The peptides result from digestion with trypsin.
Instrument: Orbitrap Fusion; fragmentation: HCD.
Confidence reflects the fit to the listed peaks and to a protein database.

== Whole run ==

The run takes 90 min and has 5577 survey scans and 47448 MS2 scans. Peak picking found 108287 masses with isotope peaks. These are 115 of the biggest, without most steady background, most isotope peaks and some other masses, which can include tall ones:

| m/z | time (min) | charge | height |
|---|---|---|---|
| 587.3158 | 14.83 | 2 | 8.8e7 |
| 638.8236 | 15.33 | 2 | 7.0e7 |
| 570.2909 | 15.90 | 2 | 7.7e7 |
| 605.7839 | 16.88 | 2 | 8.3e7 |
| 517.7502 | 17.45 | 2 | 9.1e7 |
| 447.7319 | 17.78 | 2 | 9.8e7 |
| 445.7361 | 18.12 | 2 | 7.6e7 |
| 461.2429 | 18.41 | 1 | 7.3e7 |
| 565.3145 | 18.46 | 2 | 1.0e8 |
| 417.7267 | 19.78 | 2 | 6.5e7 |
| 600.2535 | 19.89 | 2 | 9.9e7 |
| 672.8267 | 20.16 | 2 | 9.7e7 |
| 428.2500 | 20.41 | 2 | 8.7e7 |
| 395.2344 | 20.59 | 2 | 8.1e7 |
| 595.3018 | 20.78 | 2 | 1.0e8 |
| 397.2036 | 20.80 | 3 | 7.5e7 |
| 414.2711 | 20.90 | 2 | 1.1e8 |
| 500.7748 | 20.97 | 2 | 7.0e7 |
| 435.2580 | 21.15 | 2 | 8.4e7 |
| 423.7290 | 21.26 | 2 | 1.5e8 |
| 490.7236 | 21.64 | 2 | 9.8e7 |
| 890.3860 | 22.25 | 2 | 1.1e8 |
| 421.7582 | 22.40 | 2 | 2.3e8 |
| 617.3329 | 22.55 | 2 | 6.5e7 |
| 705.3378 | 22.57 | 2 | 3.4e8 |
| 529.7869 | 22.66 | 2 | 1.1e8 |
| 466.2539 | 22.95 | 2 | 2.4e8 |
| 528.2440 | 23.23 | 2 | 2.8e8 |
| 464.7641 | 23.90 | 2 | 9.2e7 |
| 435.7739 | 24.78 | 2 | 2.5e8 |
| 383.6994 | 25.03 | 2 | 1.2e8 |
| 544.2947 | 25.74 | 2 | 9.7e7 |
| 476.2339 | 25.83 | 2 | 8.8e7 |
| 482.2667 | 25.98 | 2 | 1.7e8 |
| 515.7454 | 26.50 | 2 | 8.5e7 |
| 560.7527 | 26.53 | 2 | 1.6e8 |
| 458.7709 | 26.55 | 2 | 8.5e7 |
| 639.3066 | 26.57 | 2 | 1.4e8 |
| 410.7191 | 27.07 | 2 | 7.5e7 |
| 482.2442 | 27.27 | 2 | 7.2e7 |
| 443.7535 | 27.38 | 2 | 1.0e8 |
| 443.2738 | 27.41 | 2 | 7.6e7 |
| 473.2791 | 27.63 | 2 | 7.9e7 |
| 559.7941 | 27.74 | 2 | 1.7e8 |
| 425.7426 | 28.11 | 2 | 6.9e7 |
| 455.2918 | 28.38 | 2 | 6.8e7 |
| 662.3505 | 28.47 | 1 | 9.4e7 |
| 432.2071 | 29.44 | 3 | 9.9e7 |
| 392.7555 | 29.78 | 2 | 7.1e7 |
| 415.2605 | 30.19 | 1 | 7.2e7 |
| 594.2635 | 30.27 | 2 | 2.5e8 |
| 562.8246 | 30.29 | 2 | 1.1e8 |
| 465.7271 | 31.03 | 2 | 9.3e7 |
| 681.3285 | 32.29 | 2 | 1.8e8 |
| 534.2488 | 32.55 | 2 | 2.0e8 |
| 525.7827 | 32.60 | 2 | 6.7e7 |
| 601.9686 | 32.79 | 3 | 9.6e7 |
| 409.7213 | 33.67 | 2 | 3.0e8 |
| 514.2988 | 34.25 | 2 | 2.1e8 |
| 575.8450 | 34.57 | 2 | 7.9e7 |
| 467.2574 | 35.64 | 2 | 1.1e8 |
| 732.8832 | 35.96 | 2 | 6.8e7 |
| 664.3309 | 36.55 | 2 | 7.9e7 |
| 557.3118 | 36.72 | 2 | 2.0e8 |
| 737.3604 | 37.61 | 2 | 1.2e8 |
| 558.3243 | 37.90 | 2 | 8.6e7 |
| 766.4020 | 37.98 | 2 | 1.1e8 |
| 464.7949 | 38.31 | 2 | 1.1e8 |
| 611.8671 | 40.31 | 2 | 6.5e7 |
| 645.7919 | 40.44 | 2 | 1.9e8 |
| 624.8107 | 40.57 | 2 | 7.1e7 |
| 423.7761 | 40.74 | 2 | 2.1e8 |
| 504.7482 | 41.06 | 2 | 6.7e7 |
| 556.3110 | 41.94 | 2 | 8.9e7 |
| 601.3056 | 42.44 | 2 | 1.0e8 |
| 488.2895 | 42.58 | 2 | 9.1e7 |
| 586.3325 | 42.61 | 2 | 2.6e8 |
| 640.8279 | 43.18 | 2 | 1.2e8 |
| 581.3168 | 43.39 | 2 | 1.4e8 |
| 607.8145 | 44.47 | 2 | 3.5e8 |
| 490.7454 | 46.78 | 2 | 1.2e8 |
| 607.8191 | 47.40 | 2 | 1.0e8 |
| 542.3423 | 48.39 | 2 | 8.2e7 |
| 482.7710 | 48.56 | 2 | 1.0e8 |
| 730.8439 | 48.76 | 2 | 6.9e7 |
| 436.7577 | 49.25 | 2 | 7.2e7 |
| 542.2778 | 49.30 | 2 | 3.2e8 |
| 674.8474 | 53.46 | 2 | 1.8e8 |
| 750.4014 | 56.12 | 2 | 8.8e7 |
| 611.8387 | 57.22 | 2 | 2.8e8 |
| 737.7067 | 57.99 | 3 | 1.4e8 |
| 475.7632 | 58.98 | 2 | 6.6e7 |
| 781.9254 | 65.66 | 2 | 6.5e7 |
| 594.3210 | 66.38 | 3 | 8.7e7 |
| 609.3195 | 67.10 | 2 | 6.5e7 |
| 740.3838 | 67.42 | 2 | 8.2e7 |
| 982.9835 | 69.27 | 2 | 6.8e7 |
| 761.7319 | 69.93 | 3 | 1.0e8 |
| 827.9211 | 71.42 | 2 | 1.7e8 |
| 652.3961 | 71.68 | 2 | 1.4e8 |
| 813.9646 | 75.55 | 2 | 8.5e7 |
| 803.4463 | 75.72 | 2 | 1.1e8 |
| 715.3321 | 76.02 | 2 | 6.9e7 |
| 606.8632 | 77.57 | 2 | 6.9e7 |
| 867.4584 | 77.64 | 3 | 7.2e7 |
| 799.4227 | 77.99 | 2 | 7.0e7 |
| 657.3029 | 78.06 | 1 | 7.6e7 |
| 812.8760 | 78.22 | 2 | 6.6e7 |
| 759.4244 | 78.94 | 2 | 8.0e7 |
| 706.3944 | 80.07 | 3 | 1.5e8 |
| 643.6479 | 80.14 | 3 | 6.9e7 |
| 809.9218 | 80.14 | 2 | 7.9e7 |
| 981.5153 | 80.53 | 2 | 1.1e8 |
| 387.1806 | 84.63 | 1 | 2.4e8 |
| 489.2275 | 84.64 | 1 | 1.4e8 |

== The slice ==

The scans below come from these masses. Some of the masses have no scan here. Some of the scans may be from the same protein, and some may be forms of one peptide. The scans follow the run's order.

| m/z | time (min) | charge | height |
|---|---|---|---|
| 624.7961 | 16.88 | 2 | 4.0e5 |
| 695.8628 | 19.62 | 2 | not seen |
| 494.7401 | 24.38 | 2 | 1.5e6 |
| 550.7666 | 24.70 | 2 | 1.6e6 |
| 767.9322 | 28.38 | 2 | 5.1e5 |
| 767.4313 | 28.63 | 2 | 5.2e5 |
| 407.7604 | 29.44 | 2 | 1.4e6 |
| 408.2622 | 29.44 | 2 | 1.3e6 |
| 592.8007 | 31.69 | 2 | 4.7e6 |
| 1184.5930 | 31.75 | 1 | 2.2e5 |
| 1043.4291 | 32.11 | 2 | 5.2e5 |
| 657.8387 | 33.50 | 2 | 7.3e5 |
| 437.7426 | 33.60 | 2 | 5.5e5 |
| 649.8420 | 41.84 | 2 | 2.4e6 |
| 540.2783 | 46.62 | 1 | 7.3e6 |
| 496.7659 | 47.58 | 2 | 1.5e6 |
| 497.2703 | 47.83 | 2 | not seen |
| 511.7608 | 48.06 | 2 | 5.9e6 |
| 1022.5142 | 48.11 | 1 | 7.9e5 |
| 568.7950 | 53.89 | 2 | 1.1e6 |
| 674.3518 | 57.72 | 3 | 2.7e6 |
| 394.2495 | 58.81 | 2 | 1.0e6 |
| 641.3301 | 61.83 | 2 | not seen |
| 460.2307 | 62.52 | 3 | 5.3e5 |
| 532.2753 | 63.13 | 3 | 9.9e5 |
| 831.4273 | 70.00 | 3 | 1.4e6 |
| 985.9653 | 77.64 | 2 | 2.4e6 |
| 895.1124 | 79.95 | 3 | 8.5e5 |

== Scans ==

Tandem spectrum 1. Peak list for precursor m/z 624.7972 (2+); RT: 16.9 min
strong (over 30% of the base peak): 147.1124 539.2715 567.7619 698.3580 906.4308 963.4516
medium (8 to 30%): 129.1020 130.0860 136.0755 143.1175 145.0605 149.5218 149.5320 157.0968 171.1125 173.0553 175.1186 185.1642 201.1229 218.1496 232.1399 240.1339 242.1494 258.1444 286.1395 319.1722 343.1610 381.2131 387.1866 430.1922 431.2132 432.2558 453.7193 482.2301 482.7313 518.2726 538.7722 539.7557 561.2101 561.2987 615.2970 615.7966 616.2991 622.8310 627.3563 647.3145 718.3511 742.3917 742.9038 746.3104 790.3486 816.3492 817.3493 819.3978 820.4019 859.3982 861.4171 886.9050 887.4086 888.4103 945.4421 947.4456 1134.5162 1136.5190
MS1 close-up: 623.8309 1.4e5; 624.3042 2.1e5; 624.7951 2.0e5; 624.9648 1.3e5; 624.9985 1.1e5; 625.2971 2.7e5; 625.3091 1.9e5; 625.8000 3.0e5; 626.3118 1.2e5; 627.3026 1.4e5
Putative IDs:
- GDIGSTAEHYAK (confidence 99%)
Ions assigned: 129.1020 [y1-H2O], 130.0860 [y1-NH3], 136.0755 [imm(Y)], 145.0605 [a2], 147.1124 [y1], 173.0553 [b2], 201.1229 [y2-NH3], 218.1496 [y2], 258.1444 [a3], 286.1395 [b3], 343.1610 [b4], 381.2131 [y3], 430.1922 [b5], 453.7193 [y8 2+], 482.2301 [y9 2+], 482.7313 [y9 2+ isotope], 518.2726 [y4], 538.7722 [y10 2+], 539.2715 [y10 2+ isotope], 615.7966 [precursor-H2O 2+], 616.2991 [precursor-H2O 2+ isotope], 647.3145 [y5], 718.3511 [y6], 819.3978 [y7], 820.4019 [y7 isotope], 906.4308 [y8], 945.4421 [y9-H2O], 963.4516 [y9]
Probable co-eluting peptide: IGSEYHELSGR (2+, m/z 624.30): 171.1125 [b2], 175.1186 [y1], 232.1399 [y2], 319.1722 [y3], 387.1866 [b4], 432.2558 [y4], 561.2987 [y5], 698.3580 [y6], 816.3492 [b7], 861.4171 [y7], 1134.5162 [y10]

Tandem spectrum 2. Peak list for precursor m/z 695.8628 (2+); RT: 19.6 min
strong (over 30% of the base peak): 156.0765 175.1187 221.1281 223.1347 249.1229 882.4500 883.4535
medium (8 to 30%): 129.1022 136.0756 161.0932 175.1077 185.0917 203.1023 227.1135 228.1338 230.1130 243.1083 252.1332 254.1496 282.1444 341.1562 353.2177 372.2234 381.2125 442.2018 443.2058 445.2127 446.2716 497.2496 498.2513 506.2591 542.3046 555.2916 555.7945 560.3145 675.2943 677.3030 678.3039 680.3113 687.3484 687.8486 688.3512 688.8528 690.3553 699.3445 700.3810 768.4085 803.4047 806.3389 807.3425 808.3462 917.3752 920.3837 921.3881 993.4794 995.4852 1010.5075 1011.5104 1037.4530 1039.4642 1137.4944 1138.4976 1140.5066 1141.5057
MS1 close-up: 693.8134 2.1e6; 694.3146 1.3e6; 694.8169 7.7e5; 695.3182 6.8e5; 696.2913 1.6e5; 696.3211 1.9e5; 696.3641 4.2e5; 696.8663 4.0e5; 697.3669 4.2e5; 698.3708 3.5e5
Putative IDs:
- [Gln->pyro-Glu]-QAVVQNAHNSALR (confidence 99%)
Ions assigned: 175.1187 [y1], 254.1496 [a3], 282.1444 [b3], 353.2177 [a4], 381.2125 [b4], 446.2716 [y4], 497.2496 [y9-NH3 2+], 542.3046 [y5-H2O], 555.2916 [y10 2+], 560.3145 [y5], 687.3484 [precursor-NH3 2+], 687.8486 [precursor-NH3 2+ isotope], 688.3512 [precursor-NH3 2+ 2nd isotope], 688.8528 [precursor-NH3 2+ 3rd isotope], 768.4085 [y7], 882.4500 [y8], 883.4535 [y8 isotope], 993.4794 [y9-NH3], 1010.5075 [y9]

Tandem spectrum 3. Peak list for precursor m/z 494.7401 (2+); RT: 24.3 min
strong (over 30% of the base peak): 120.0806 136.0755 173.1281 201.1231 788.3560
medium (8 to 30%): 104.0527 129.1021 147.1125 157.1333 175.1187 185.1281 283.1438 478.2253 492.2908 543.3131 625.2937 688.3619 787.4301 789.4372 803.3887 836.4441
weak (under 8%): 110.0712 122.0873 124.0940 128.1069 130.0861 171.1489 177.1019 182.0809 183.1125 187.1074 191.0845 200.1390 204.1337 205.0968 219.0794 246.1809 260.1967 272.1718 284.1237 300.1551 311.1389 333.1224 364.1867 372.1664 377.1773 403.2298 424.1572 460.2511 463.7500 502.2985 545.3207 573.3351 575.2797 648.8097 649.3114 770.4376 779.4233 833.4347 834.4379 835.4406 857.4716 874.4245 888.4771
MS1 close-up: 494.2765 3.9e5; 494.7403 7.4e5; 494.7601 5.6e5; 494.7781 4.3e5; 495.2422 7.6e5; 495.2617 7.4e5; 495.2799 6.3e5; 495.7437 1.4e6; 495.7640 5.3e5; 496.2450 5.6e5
Putative IDs:
- SIYFTSDR (confidence 99%)
Ions assigned: 120.0806 [imm(F)], 136.0755 [imm(Y)], 173.1281 [a2], 175.1187 [y1], 183.1125 [b2-H2O], 201.1231 [b2], 283.1438 [internal-YF-CO], 311.1389 [internal-YF], 364.1867 [b3], 377.1773 [y3], 478.2253 [y4], 625.2937 [y5], 788.3560 [y6]
Probable co-eluting peptide: VTVDGEIVR (2+, m/z 494.28): 573.3351 [y5], 688.3619 [y6], 787.4301 [y7], 888.4771 [y8]

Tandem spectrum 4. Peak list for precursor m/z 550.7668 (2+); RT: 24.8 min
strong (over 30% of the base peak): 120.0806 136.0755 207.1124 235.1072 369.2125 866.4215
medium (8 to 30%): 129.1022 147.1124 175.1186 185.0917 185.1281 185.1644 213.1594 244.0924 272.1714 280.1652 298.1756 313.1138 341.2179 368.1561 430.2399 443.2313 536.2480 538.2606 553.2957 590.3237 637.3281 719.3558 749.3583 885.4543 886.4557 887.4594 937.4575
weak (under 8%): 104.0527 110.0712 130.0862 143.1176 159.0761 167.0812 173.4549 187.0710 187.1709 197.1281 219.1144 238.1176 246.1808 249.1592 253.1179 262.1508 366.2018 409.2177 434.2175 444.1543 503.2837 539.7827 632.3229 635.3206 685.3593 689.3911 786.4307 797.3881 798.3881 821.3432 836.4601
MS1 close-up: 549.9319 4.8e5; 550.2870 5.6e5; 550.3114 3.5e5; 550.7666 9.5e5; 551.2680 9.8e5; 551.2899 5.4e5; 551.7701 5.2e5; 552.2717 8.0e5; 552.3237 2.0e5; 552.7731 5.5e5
Putative IDs:
- YAFSEQEVK (confidence 99%)
Ions assigned: 120.0806 [imm(F)], 129.1022 [y1-H2O], 130.0862 [y1-NH3], 136.0755 [imm(Y)], 147.1124 [y1], 207.1124 [a2], 219.1144 [internal-AF], 235.1072 [b2], 246.1808 [y2], 503.2837 [y4], 632.3229 [y5], 719.3558 [y6], 866.4215 [y7], 937.4575 [y8]

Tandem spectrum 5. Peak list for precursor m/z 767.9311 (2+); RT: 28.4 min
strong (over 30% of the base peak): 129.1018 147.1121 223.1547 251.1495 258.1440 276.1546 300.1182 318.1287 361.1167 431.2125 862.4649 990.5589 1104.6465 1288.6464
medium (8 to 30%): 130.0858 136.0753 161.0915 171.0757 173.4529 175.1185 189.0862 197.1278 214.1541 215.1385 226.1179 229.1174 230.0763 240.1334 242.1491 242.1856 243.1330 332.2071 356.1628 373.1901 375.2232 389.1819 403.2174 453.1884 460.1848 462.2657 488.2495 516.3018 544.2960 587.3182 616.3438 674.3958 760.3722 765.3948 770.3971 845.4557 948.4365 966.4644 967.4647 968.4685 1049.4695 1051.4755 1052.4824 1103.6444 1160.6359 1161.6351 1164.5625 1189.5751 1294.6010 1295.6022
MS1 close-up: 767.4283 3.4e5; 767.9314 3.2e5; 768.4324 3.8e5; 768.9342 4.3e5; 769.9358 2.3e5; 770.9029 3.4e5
Putative IDs:
- TSEIIKPQYVVEK isolated at M+1 (confidence 99%)
Ions assigned: 129.1018 [y1-H2O], 130.0858 [y1-NH3], 136.0753 [imm(Y)], 147.1121 [y1], 161.0915 [a2], 171.0757 [b2-H2O], 189.0862 [b2], 215.1385 [internal-EI-CO], 226.1179 [internal-PQ], 229.1174 [internal-VE], 242.1856 [internal-IK], 243.1330 [internal-EI], 258.1440 [y2-H2O], 276.1546 [y2], 300.1182 [b3-H2O], 318.1287 [b3], 375.2232 [y3], 389.1819 [internal-PQY], 403.2174 [a4], 431.2125 [b4], 488.2495 [internal-PQYV], 516.3018 [a5], 544.2960 [b5], 587.3182 [internal-PQYVV], 862.4649 [y7], 990.5589 [y8], 1103.6444 [y9], 1104.6465 [y9 isotope]

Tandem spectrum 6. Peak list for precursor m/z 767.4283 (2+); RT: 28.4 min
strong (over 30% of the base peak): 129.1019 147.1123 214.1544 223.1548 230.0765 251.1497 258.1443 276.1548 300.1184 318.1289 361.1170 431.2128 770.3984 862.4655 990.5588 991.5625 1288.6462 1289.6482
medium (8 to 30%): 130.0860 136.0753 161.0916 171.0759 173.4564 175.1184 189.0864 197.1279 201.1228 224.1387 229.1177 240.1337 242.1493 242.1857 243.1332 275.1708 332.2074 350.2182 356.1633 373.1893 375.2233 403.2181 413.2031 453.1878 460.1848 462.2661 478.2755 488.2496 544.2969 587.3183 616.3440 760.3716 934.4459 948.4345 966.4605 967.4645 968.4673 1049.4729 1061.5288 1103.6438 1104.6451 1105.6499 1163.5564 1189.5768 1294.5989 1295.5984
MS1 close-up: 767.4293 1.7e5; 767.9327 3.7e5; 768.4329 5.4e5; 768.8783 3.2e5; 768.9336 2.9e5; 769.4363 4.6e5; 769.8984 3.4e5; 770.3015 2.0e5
Putative IDs:
- TSEIIKPQYVVEK (confidence 99%)
Ions assigned: 129.1019 [y1-H2O], 130.0860 [y1-NH3], 136.0753 [imm(Y)], 147.1123 [y1], 161.0916 [a2], 171.0759 [b2-H2O], 189.0864 [b2], 258.1443 [y2-H2O], 276.1548 [y2], 300.1184 [b3-H2O], 318.1289 [b3], 375.2233 [y3], 403.2181 [a4], 413.2031 [b4-H2O], 431.2128 [b4], 488.2496 [internal-PQYV], 544.2969 [b5], 587.3183 [internal-PQYVV], 862.4655 [y7], 990.5588 [y8], 991.5625 [y8 isotope], 1103.6438 [y9], 1104.6451 [y9 isotope], 1105.6499 [y9 2nd isotope]

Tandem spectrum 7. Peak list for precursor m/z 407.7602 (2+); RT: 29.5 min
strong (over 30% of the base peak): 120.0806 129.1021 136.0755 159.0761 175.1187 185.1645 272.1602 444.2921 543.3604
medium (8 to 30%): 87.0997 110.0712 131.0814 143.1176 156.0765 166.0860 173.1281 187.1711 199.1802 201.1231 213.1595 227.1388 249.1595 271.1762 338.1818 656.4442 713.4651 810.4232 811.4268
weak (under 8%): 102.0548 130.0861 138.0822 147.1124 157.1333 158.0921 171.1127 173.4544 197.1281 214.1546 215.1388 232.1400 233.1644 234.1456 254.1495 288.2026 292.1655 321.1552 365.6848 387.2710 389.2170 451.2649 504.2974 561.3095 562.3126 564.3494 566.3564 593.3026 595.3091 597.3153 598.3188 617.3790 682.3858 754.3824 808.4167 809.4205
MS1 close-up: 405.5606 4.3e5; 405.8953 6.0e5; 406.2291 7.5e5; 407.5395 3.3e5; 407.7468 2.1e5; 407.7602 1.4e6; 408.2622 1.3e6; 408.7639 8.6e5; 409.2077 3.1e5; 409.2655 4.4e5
Putative IDs:
- TGLVGVIR (confidence 99%)
Ions assigned: 131.0814 [a2], 143.1176 [internal-GL-CO], 158.0921 [y1-NH3], 159.0761 [b2], 171.1127 [internal-GL], 175.1187 [y1], 185.1645 [internal-LV-CO], 213.1595 [internal-LV], 254.1495 [b3-H2O], 271.1762 [y2-NH3], 272.1602 [b3], 288.2026 [y2], 387.2710 [y3], 444.2921 [y4], 543.3604 [y5], 656.4442 [y6], 713.4651 [y7]

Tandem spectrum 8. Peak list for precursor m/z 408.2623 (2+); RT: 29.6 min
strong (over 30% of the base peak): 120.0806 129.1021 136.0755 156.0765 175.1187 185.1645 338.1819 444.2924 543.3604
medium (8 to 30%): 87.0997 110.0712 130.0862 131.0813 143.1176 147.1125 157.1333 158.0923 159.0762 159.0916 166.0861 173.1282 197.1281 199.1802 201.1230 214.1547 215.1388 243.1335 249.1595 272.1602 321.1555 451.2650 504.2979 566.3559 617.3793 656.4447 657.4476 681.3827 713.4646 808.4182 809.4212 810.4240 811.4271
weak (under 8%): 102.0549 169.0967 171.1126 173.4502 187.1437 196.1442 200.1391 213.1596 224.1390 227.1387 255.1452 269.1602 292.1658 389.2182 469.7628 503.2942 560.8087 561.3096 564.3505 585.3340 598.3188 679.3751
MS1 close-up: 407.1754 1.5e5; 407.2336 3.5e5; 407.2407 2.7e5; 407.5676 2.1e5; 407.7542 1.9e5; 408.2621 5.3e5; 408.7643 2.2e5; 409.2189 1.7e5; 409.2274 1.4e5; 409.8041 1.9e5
Putative IDs:
- TGLVGVIR isolated at M+1 (confidence 99%)
Ions assigned: 131.0813 [a2], 158.0923 [y1-NH3], 159.0762 [b2], 175.1187 [y1], 272.1602 [b3], 444.2924 [y4], 543.3604 [y5], 656.4447 [y6], 657.4476 [y6 isotope], 713.4646 [y7]

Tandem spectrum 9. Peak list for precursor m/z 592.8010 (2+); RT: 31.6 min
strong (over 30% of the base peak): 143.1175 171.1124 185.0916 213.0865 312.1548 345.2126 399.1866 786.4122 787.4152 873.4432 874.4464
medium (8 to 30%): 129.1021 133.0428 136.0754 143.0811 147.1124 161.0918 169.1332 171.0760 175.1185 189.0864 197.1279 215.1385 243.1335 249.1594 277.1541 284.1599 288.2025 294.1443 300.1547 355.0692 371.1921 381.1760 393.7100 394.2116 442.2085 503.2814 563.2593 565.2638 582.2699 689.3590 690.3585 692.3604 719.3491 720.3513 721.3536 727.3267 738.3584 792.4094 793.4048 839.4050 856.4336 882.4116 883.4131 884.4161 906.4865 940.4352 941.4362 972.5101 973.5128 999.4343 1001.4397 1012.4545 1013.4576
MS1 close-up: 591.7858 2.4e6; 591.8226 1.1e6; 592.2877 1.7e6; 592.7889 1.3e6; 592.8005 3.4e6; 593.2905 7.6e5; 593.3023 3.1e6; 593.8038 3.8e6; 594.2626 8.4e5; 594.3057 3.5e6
Putative IDs:
- DPVSPWGTPTK (confidence 99%)
Ions assigned: 129.1021 [y1-H2O], 147.1124 [y1], 169.1332 [internal-PV-CO], 185.0916 [a2], 197.1279 [internal-PV], 213.0865 [b2], 284.1599 [a3], 294.1443 [b3-H2O], 300.1547 [internal-TPT], 312.1548 [b3], 345.2126 [y3], 371.1921 [a4], 381.1760 [b4-H2O], 393.7100 [y7 2+], 399.1866 [b4], 442.2085 [internal-PWGT], 503.2814 [y5], 689.3590 [y6], 786.4122 [y7], 873.4432 [y8], 972.5101 [y9]

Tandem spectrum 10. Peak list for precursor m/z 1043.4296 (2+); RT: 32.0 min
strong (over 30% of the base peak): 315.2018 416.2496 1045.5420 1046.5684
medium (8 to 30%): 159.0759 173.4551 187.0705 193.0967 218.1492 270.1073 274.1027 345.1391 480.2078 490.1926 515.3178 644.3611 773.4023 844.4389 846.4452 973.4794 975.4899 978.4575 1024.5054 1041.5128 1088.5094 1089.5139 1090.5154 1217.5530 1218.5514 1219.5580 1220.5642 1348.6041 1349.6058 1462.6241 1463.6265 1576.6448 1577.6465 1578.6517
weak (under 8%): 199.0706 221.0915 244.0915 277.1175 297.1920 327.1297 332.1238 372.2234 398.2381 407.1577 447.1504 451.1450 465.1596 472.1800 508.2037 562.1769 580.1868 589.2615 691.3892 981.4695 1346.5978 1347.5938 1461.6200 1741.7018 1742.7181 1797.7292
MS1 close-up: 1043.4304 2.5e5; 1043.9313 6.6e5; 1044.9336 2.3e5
Putative IDs:
- ASEGYDDEEDEAEEVTPAK isolated at M+2 (confidence 99%)
Ions assigned: 159.0759 [b2], 218.1492 [y2], 270.1073 [b3-H2O], 274.1027 [internal-SEG], 297.1920 [y3-H2O], 315.2018 [y3], 327.1297 [b4-H2O], 345.1391 [b4], 398.2381 [y4-H2O], 416.2496 [y4], 451.1450 [internal-GYDD], 465.1596 [internal-EGYD], 480.2078 [a5], 490.1926 [b5-H2O], 508.2037 [b5], 515.3178 [y5], 644.3611 [y6], 773.4023 [y7], 844.4389 [y8], 973.4794 [y9], 1088.5094 [y10], 1089.5139 [y10 isotope], 1090.5154 [y10 2nd isotope], 1217.5530 [y11], 1218.5514 [y11 isotope], 1219.5580 [y11 2nd isotope], 1220.5642 [y11 3rd isotope], 1346.5978 [y12], 1347.5938 [y12 isotope], 1348.6041 [y12 2nd isotope], 1349.6058 [y12 3rd isotope], 1461.6200 [y13], 1462.6241 [y13 isotope], 1463.6265 [y13 2nd isotope], 1576.6448 [y14], 1577.6465 [y14 isotope], 1578.6517 [y14 2nd isotope]

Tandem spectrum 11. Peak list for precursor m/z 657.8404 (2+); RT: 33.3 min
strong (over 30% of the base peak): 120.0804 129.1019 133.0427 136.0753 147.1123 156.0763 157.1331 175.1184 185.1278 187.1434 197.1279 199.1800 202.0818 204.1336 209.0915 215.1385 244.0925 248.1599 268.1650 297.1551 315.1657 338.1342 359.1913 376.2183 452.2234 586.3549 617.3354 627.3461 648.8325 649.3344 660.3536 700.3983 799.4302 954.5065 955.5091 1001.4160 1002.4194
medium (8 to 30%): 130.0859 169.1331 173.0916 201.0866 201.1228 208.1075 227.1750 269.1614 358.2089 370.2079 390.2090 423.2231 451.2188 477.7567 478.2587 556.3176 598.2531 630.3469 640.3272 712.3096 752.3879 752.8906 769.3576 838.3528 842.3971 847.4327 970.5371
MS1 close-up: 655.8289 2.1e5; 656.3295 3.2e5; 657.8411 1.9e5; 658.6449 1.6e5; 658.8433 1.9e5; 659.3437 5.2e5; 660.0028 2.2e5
Putative IDs:
- QPELM[Oxidation]NPLQTK (confidence 99%)
Ions assigned: 129.1019 [y1-H2O], 130.0859 [y1-NH3], 147.1123 [y1], 208.1075 [b2-H2O], 209.0915 [b2-NH3], 248.1599 [y2], 338.1342 [b3-NH3], 358.2089 [y3-H2O], 359.1913 [y3-NH3], 376.2183 [y3], 451.2188 [b4-NH3], 586.3549 [y5], 598.2531 [b5-NH3], 648.8325 [precursor-H2O 2+], 700.3983 [y6], 847.4327 [y7]

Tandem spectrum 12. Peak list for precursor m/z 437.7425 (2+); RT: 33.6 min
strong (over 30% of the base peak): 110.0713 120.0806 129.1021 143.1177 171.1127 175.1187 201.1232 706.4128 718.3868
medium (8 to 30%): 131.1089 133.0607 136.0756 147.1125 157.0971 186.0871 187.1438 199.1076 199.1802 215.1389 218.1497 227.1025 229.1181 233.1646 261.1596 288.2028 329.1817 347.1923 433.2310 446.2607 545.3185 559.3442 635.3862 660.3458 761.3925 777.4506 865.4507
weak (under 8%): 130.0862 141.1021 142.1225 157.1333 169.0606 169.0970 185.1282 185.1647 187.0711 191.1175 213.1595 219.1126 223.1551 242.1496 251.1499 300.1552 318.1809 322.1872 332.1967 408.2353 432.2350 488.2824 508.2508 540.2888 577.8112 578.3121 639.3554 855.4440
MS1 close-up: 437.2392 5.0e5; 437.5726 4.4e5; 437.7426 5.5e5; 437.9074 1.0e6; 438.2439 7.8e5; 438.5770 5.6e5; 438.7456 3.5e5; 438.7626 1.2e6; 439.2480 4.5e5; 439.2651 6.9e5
Putative IDs:
- ITDLAWR (confidence 80%)
- something else (confidence 20%)
Ions assigned: 175.1187 [y1], 187.1438 [a2], 215.1389 [b2], 432.2350 [y3], 545.3185 [y4], 660.3458 [y5], 761.3925 [y6]

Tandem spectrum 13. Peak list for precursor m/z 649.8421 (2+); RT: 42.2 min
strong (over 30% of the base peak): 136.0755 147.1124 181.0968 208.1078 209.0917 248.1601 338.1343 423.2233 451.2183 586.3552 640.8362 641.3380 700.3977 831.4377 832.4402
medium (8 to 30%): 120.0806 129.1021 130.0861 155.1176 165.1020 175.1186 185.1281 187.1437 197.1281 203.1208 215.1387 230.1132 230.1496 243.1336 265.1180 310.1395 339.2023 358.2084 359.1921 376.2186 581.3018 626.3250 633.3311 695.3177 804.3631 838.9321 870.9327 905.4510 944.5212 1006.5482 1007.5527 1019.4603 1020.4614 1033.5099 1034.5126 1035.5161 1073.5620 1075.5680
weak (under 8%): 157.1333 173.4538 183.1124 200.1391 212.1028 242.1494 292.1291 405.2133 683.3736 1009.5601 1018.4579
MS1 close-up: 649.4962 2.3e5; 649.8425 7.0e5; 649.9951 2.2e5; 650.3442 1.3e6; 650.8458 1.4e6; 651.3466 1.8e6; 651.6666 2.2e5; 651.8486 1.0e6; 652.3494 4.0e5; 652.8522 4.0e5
Relative to scan 11, this peptide measures about 16.00 Da lighter. Shared peaks include that scan's y1, y2, y3, y5 and y6. Shifted by that mass: that scan's y7 to 831.4377.
Putative IDs:
- QPELMNPLQTK (confidence 99%)
Ions assigned: 129.1021 [y1-H2O], 130.0861 [y1-NH3], 147.1124 [y1], 208.1078 [b2-H2O], 209.0917 [b2-NH3], 212.1028 [internal-NP], 215.1387 [internal-EL-CO], 230.1132 [internal-QT], 230.1496 [y2-H2O], 242.1494 [internal-LQ], 243.1336 [internal-EL], 248.1601 [y2], 338.1343 [b3-NH3], 339.2023 [internal-PLQ], 358.2084 [y3-H2O], 359.1921 [y3-NH3], 376.2186 [y3], 451.2183 [b4-NH3], 586.3552 [y5], 640.8362 [precursor-H2O 2+], 683.3736 [y6-NH3], 695.3177 [b6-H2O], 700.3977 [y6], 831.4377 [y7], 832.4402 [y7 isotope], 905.4510 [b8-H2O], 944.5212 [y8], 1033.5099 [b9-H2O], 1034.5126 [b9-H2O isotope], 1035.5161 [b9-H2O 2nd isotope], 1073.5620 [y9]

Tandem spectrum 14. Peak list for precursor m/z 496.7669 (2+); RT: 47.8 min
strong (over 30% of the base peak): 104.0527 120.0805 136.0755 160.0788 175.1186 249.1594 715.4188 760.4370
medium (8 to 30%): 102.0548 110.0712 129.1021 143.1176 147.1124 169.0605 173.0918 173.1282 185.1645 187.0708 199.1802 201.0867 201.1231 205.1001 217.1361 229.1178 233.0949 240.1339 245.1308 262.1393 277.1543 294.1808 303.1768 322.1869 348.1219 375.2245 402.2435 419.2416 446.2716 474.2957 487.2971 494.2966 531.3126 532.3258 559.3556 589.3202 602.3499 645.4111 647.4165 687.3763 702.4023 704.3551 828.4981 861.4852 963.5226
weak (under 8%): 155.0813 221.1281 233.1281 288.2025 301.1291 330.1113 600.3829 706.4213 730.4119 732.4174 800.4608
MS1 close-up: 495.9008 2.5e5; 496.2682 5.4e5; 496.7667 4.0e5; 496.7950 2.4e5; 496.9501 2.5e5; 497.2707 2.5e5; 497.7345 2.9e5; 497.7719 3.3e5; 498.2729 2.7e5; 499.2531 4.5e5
Putative IDs:
- MTDIIMIR (confidence 99%)
Ions assigned: 104.0527 [imm(M)], 175.1186 [y1], 205.1001 [a2], 233.0949 [b2], 288.2025 [y2], 330.1113 [b3-H2O], 348.1219 [b3], 419.2416 [y3], 532.3258 [y4], 645.4111 [y5], 760.4370 [y6], 861.4852 [y7]
Probable co-eluting peptide: AEAIHYIGDLVQR (3+, m/z 495.60): 201.0867 [b2], 303.1768 [y2], 402.2435 [y3], 687.3763 [y6], 800.4608 [y7], 963.5226 [y8]

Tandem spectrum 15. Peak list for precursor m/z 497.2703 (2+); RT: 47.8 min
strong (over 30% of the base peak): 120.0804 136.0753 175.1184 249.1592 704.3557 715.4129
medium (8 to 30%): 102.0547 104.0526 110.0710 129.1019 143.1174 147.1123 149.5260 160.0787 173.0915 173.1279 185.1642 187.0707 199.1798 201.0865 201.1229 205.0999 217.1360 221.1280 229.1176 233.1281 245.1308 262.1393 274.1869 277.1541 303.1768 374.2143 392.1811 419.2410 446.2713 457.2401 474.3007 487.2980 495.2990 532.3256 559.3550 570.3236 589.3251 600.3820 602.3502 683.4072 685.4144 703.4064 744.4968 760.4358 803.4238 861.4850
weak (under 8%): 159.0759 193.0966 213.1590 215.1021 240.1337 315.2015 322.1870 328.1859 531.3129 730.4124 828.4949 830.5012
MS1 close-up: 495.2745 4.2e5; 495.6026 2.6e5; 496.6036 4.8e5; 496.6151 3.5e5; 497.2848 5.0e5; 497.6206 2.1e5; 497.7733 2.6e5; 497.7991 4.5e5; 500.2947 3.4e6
Putative IDs:
- MTDIIMIR isolated at M+1 (confidence 75%)
- something else (confidence 25%)
Ions assigned: 104.0526 [imm(M)], 175.1184 [y1], 205.0999 [a2], 419.2410 [y3], 532.3256 [y4], 760.4358 [y6], 861.4850 [y7]

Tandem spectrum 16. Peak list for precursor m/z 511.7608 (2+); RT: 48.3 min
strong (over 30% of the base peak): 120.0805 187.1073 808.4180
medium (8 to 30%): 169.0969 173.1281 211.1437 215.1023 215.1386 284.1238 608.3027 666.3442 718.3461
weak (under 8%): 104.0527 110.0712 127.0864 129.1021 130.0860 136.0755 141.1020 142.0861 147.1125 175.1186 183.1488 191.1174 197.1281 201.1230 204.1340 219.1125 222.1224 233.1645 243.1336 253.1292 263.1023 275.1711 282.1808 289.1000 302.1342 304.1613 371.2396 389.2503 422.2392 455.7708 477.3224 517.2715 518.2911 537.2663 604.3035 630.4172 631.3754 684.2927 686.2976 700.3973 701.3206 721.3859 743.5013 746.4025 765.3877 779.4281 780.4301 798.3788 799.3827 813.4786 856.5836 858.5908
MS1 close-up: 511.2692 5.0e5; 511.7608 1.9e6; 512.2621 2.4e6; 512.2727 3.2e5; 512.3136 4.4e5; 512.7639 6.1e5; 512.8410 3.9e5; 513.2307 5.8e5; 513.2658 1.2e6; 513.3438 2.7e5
Putative IDs:
- DVSLADFAGK (confidence 99%)
Ions assigned: 120.0805 [imm(F)], 129.1021 [y1-H2O], 130.0860 [y1-NH3], 147.1125 [y1], 173.1281 [internal-SL-CO], 187.1073 [a2], 191.1174 [internal-FA-CO], 201.1230 [internal-SL], 204.1340 [y2], 215.1023 [b2], 219.1125 [internal-FA], 263.1023 [internal-DF], 275.1711 [y3], 284.1238 [b3-H2O], 302.1342 [b3], 422.2392 [y4], 537.2663 [y5], 608.3027 [y6], 721.3859 [y7], 808.4180 [y8]

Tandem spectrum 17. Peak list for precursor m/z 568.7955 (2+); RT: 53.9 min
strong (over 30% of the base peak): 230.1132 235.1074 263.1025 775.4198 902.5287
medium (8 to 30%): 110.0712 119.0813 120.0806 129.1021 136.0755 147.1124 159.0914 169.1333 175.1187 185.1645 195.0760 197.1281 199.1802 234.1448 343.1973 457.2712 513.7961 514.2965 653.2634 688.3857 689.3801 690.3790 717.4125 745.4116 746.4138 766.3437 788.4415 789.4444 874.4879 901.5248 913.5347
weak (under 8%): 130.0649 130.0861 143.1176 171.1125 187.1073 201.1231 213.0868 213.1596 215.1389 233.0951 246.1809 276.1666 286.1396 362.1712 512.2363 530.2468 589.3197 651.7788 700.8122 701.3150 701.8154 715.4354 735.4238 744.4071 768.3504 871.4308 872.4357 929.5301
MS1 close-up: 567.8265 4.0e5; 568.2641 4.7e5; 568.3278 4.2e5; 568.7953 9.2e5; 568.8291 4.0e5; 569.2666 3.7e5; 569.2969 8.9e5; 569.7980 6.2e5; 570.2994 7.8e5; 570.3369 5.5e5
Putative IDs:
- DFVSVEDVVK (confidence 99%)
Ions assigned: 120.0806 [imm(F)], 129.1021 [y1-H2O], 130.0861 [y1-NH3], 147.1124 [y1], 235.1074 [a2], 246.1809 [y2], 263.1025 [b2], 362.1712 [b3], 589.3197 [y5], 688.3857 [y6], 775.4198 [y7], 874.4879 [y8]

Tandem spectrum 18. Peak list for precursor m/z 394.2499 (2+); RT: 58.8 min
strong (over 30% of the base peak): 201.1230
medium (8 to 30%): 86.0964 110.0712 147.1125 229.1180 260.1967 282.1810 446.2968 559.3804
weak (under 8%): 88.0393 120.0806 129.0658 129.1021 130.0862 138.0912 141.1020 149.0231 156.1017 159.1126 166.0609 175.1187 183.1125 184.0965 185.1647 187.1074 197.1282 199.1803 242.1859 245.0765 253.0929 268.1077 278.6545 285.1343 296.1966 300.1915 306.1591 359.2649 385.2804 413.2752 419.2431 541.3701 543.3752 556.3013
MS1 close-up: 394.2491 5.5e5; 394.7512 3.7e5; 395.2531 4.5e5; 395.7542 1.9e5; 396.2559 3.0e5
Putative IDs:
- DLLSVLK (confidence 99%)
Ions assigned: 86.0964 [imm(L/I)], 88.0393 [a1], 129.1021 [y1-H2O], 130.0862 [y1-NH3], 147.1125 [y1], 159.1126 [internal-SV-CO], 187.1074 [internal-SV], 201.1230 [a2], 229.1180 [b2], 242.1859 [y2-H2O], 260.1967 [y2], 282.1810 [internal-LSV-H2O], 300.1915 [internal-LSV], 359.2649 [y3], 413.2752 [internal-LLSV], 446.2968 [y4], 541.3701 [y5-H2O], 559.3804 [y5]

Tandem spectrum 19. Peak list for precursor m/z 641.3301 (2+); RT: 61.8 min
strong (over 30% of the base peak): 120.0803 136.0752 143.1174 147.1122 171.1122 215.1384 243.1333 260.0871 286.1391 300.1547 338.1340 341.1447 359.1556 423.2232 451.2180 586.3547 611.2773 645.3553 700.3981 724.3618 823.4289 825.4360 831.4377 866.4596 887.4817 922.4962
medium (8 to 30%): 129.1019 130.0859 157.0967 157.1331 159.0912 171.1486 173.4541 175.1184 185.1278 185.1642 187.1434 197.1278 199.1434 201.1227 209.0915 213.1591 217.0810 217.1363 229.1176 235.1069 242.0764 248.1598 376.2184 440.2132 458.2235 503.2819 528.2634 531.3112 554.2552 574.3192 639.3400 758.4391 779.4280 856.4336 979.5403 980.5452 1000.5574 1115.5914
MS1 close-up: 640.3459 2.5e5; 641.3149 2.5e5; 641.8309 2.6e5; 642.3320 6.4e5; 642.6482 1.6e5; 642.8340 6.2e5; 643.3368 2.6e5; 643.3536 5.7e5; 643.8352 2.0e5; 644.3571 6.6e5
Compared with scan 13, the neutral mass is about 17.02 Da lighter. The peaks in common include scan 13's y1, y2, y3, y5, y6 and y7.
Putative IDs:
- [Gln->pyro-Glu]-QPELMNPLQTK (confidence 98%)
Ions assigned: 129.1019 [y1-H2O], 130.0859 [y1-NH3], 147.1122 [y1], 209.0915 [b2], 248.1598 [y2], 338.1340 [b3], 376.2184 [y3], 423.2232 [a4], 451.2180 [b4], 586.3547 [y5], 700.3981 [y6], 831.4377 [y7]
Probable co-eluting peptide: DGSVVVLGYTDR (2+, m/z 640.83): 175.1184 [y1], 260.0871 [b3], 359.1556 [b4], 458.2235 [b5], 554.2552 [y4], 611.2773 [y5], 724.3618 [y6], 823.4289 [y7], 922.4962 [y8]

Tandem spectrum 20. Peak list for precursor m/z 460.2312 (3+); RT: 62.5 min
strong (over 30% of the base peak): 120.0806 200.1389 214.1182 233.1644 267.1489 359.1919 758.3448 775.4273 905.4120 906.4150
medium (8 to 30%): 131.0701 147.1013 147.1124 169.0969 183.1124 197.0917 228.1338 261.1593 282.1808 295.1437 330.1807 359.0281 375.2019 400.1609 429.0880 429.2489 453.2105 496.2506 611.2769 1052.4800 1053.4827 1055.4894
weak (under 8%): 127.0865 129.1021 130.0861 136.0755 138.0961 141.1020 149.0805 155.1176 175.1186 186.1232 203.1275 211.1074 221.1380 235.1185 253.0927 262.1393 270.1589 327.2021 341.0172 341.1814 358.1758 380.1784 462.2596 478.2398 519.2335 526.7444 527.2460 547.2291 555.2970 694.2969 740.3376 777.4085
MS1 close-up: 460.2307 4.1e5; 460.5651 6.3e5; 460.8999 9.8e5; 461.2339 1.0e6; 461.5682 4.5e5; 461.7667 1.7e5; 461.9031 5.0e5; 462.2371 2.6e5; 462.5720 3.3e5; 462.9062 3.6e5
Putative IDs:
- VNLFFFDHPDK (confidence 99%)
Ions assigned: 120.0806 [imm(F)], 129.1021 [y1-H2O], 130.0861 [y1-NH3], 147.1124 [y1], 186.1232 [a2], 197.0917 [b2-NH3], 200.1389 [internal-NL-CO], 214.1182 [b2], 228.1338 [internal-NL], 233.1644 [internal-LF-CO], 235.1185 [internal-HP], 253.0927 [internal-DH], 261.1593 [internal-LF], 262.1393 [y2], 267.1489 [internal-FF-CO], 295.1437 [internal-FF], 327.2021 [b3], 341.1814 [y3-H2O], 359.1919 [y3], 375.2019 [internal-NLF], 400.1609 [internal-FDH], 453.2105 [y7 2+], 478.2398 [y4-H2O], 496.2506 [y4], 526.7444 [y8 2+], 527.2460 [y8 2+ isotope], 547.2291 [internal-FFDH], 555.2970 [internal-LFFF], 611.2769 [y5], 740.3376 [y6-H2O], 758.3448 [y6], 905.4120 [y7], 906.4150 [y7 isotope], 1052.4800 [y8], 1053.4827 [y8 isotope]

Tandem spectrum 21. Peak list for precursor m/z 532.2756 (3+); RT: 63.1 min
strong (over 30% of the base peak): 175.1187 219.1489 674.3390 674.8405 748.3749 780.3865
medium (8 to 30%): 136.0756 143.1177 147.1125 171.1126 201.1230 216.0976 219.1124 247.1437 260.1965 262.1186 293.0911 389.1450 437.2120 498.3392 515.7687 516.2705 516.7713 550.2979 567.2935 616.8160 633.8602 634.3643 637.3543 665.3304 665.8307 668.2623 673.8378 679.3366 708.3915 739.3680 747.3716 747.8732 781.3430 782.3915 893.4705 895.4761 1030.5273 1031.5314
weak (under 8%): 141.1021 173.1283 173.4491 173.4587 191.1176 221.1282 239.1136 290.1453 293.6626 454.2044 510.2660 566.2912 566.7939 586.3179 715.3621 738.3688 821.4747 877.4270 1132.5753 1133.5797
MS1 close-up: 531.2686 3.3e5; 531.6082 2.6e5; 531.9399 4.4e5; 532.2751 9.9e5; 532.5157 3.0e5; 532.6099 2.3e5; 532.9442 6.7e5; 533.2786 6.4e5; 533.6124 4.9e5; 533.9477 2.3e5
Putative IDs:
- VFNTTHLTELFDR isolated at M+2 (confidence 99%)
Ions assigned: 175.1187 [y1], 219.1124 [y3 2+], 219.1489 [a2], 247.1437 [b2], 290.1453 [y2], 437.2120 [y3], 454.2044 [internal-NTTH], 515.7687 [y8 2+], 516.2705 [y8 2+ isotope], 516.7713 [y8 2+ 2nd isotope], 550.2979 [y4], 566.2912 [y9 2+], 566.7939 [y9 2+ isotope], 567.2935 [y9 2+ 2nd isotope], 616.8160 [y10 2+], 665.3304 [y11-NH3 2+], 665.8307 [y11-NH3 2+ isotope], 673.8378 [y11 2+], 674.3390 [y11 2+ isotope], 674.8405 [y11 2+ 2nd isotope], 679.3366 [y5], 738.3688 [y12-H2O 2+], 747.3716 [y12 2+], 747.8732 [y12 2+ isotope], 748.3749 [y12 2+ 2nd isotope], 780.3865 [y6], 893.4705 [y7], 1030.5273 [y8], 1031.5314 [y8 isotope]

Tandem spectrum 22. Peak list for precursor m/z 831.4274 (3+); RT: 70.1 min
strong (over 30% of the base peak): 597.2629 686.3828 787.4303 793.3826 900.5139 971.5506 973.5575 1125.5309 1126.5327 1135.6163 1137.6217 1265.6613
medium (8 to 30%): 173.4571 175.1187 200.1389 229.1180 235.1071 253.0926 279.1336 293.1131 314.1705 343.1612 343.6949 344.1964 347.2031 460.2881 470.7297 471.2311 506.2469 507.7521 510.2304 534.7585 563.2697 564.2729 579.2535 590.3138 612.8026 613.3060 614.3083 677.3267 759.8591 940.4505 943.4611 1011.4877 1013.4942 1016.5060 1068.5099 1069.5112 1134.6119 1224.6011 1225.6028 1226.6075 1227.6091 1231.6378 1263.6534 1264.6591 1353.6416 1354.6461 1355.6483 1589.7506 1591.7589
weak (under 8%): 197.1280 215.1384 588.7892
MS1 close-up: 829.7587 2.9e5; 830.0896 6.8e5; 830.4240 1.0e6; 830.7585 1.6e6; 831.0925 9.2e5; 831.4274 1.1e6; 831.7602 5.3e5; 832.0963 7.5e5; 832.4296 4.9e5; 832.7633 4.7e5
Putative IDs: unassigned

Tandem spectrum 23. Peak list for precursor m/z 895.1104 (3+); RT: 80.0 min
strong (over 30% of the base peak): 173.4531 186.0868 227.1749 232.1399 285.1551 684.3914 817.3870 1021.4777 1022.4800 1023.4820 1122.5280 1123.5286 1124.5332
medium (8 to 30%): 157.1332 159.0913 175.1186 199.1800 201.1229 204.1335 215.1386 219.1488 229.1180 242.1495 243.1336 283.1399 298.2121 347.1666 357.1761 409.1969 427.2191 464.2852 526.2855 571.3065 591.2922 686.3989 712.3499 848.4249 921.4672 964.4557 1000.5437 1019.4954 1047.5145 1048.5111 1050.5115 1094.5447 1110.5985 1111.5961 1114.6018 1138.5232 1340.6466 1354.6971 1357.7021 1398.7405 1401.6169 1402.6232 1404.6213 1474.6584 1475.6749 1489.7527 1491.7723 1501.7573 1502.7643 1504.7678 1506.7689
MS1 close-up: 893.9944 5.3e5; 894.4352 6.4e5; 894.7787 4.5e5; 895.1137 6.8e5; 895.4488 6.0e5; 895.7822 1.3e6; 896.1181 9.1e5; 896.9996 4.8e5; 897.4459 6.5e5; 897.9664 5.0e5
Putative IDs:
- LLAESGLPVTEVADYTGFPEMLDGR isolated at M+3 (confidence 99%)
Ions assigned: 175.1186 [y1], 199.1800 [a2], 227.1749 [b2], 232.1399 [y2], 298.2121 [b3], 347.1666 [y3], 409.1969 [y7 2+], 427.2191 [internal-PVTE], 526.2855 [internal-PVTEV], 571.3065 [b6], 591.2922 [y5], 684.3914 [b7], 817.3870 [y7], 964.4557 [y8], 1021.4777 [y9], 1022.4800 [y9 isotope], 1023.4820 [y9 2nd isotope], 1110.5985 [b11], 1111.5961 [b11 isotope], 1122.5280 [y10], 1123.5286 [y10 isotope], 1124.5332 [y10 2nd isotope]

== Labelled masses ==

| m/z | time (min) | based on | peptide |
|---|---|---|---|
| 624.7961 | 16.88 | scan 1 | GDIGSTAEHYAK |
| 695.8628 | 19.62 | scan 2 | [Gln->pyro-Glu]-QAVVQNAHNSALR |
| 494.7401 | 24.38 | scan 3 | SIYFTSDR |
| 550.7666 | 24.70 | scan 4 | YAFSEQEVK |
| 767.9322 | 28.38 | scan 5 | TSEIIKPQYVVEK isolated at M+1 |
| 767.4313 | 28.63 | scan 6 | TSEIIKPQYVVEK |
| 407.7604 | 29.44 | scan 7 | TGLVGVIR |
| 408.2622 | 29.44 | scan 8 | TGLVGVIR isolated at M+1 |
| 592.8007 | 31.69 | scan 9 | DPVSPWGTPTK |
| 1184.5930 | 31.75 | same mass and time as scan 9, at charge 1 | DPVSPWGTPTK |
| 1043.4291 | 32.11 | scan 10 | ASEGYDDEEDEAEEVTPAK isolated at M+2 |
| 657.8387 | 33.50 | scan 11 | QPELM[Oxidation]NPLQTK |
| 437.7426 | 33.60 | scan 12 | ITDLAWR (uncertain) |
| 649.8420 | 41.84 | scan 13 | QPELMNPLQTK |
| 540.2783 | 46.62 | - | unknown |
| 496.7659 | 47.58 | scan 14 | MTDIIMIR |
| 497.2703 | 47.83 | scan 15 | MTDIIMIR isolated at M+1 (uncertain) |
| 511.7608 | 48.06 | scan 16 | DVSLADFAGK |
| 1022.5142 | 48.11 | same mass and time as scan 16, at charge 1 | DVSLADFAGK |
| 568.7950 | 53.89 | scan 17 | DFVSVEDVVK |
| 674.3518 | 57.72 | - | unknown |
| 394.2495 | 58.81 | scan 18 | DLLSVLK |
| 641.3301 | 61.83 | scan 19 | [Gln->pyro-Glu]-QPELMNPLQTK |
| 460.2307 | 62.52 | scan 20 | VNLFFFDHPDK |
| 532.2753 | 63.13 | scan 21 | VFNTTHLTELFDR isolated at M+2 |
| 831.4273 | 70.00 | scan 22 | unknown |
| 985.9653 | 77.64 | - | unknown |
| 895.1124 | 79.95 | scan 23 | LLAESGLPVTEVADYTGFPEMLDGR isolated at M+3 |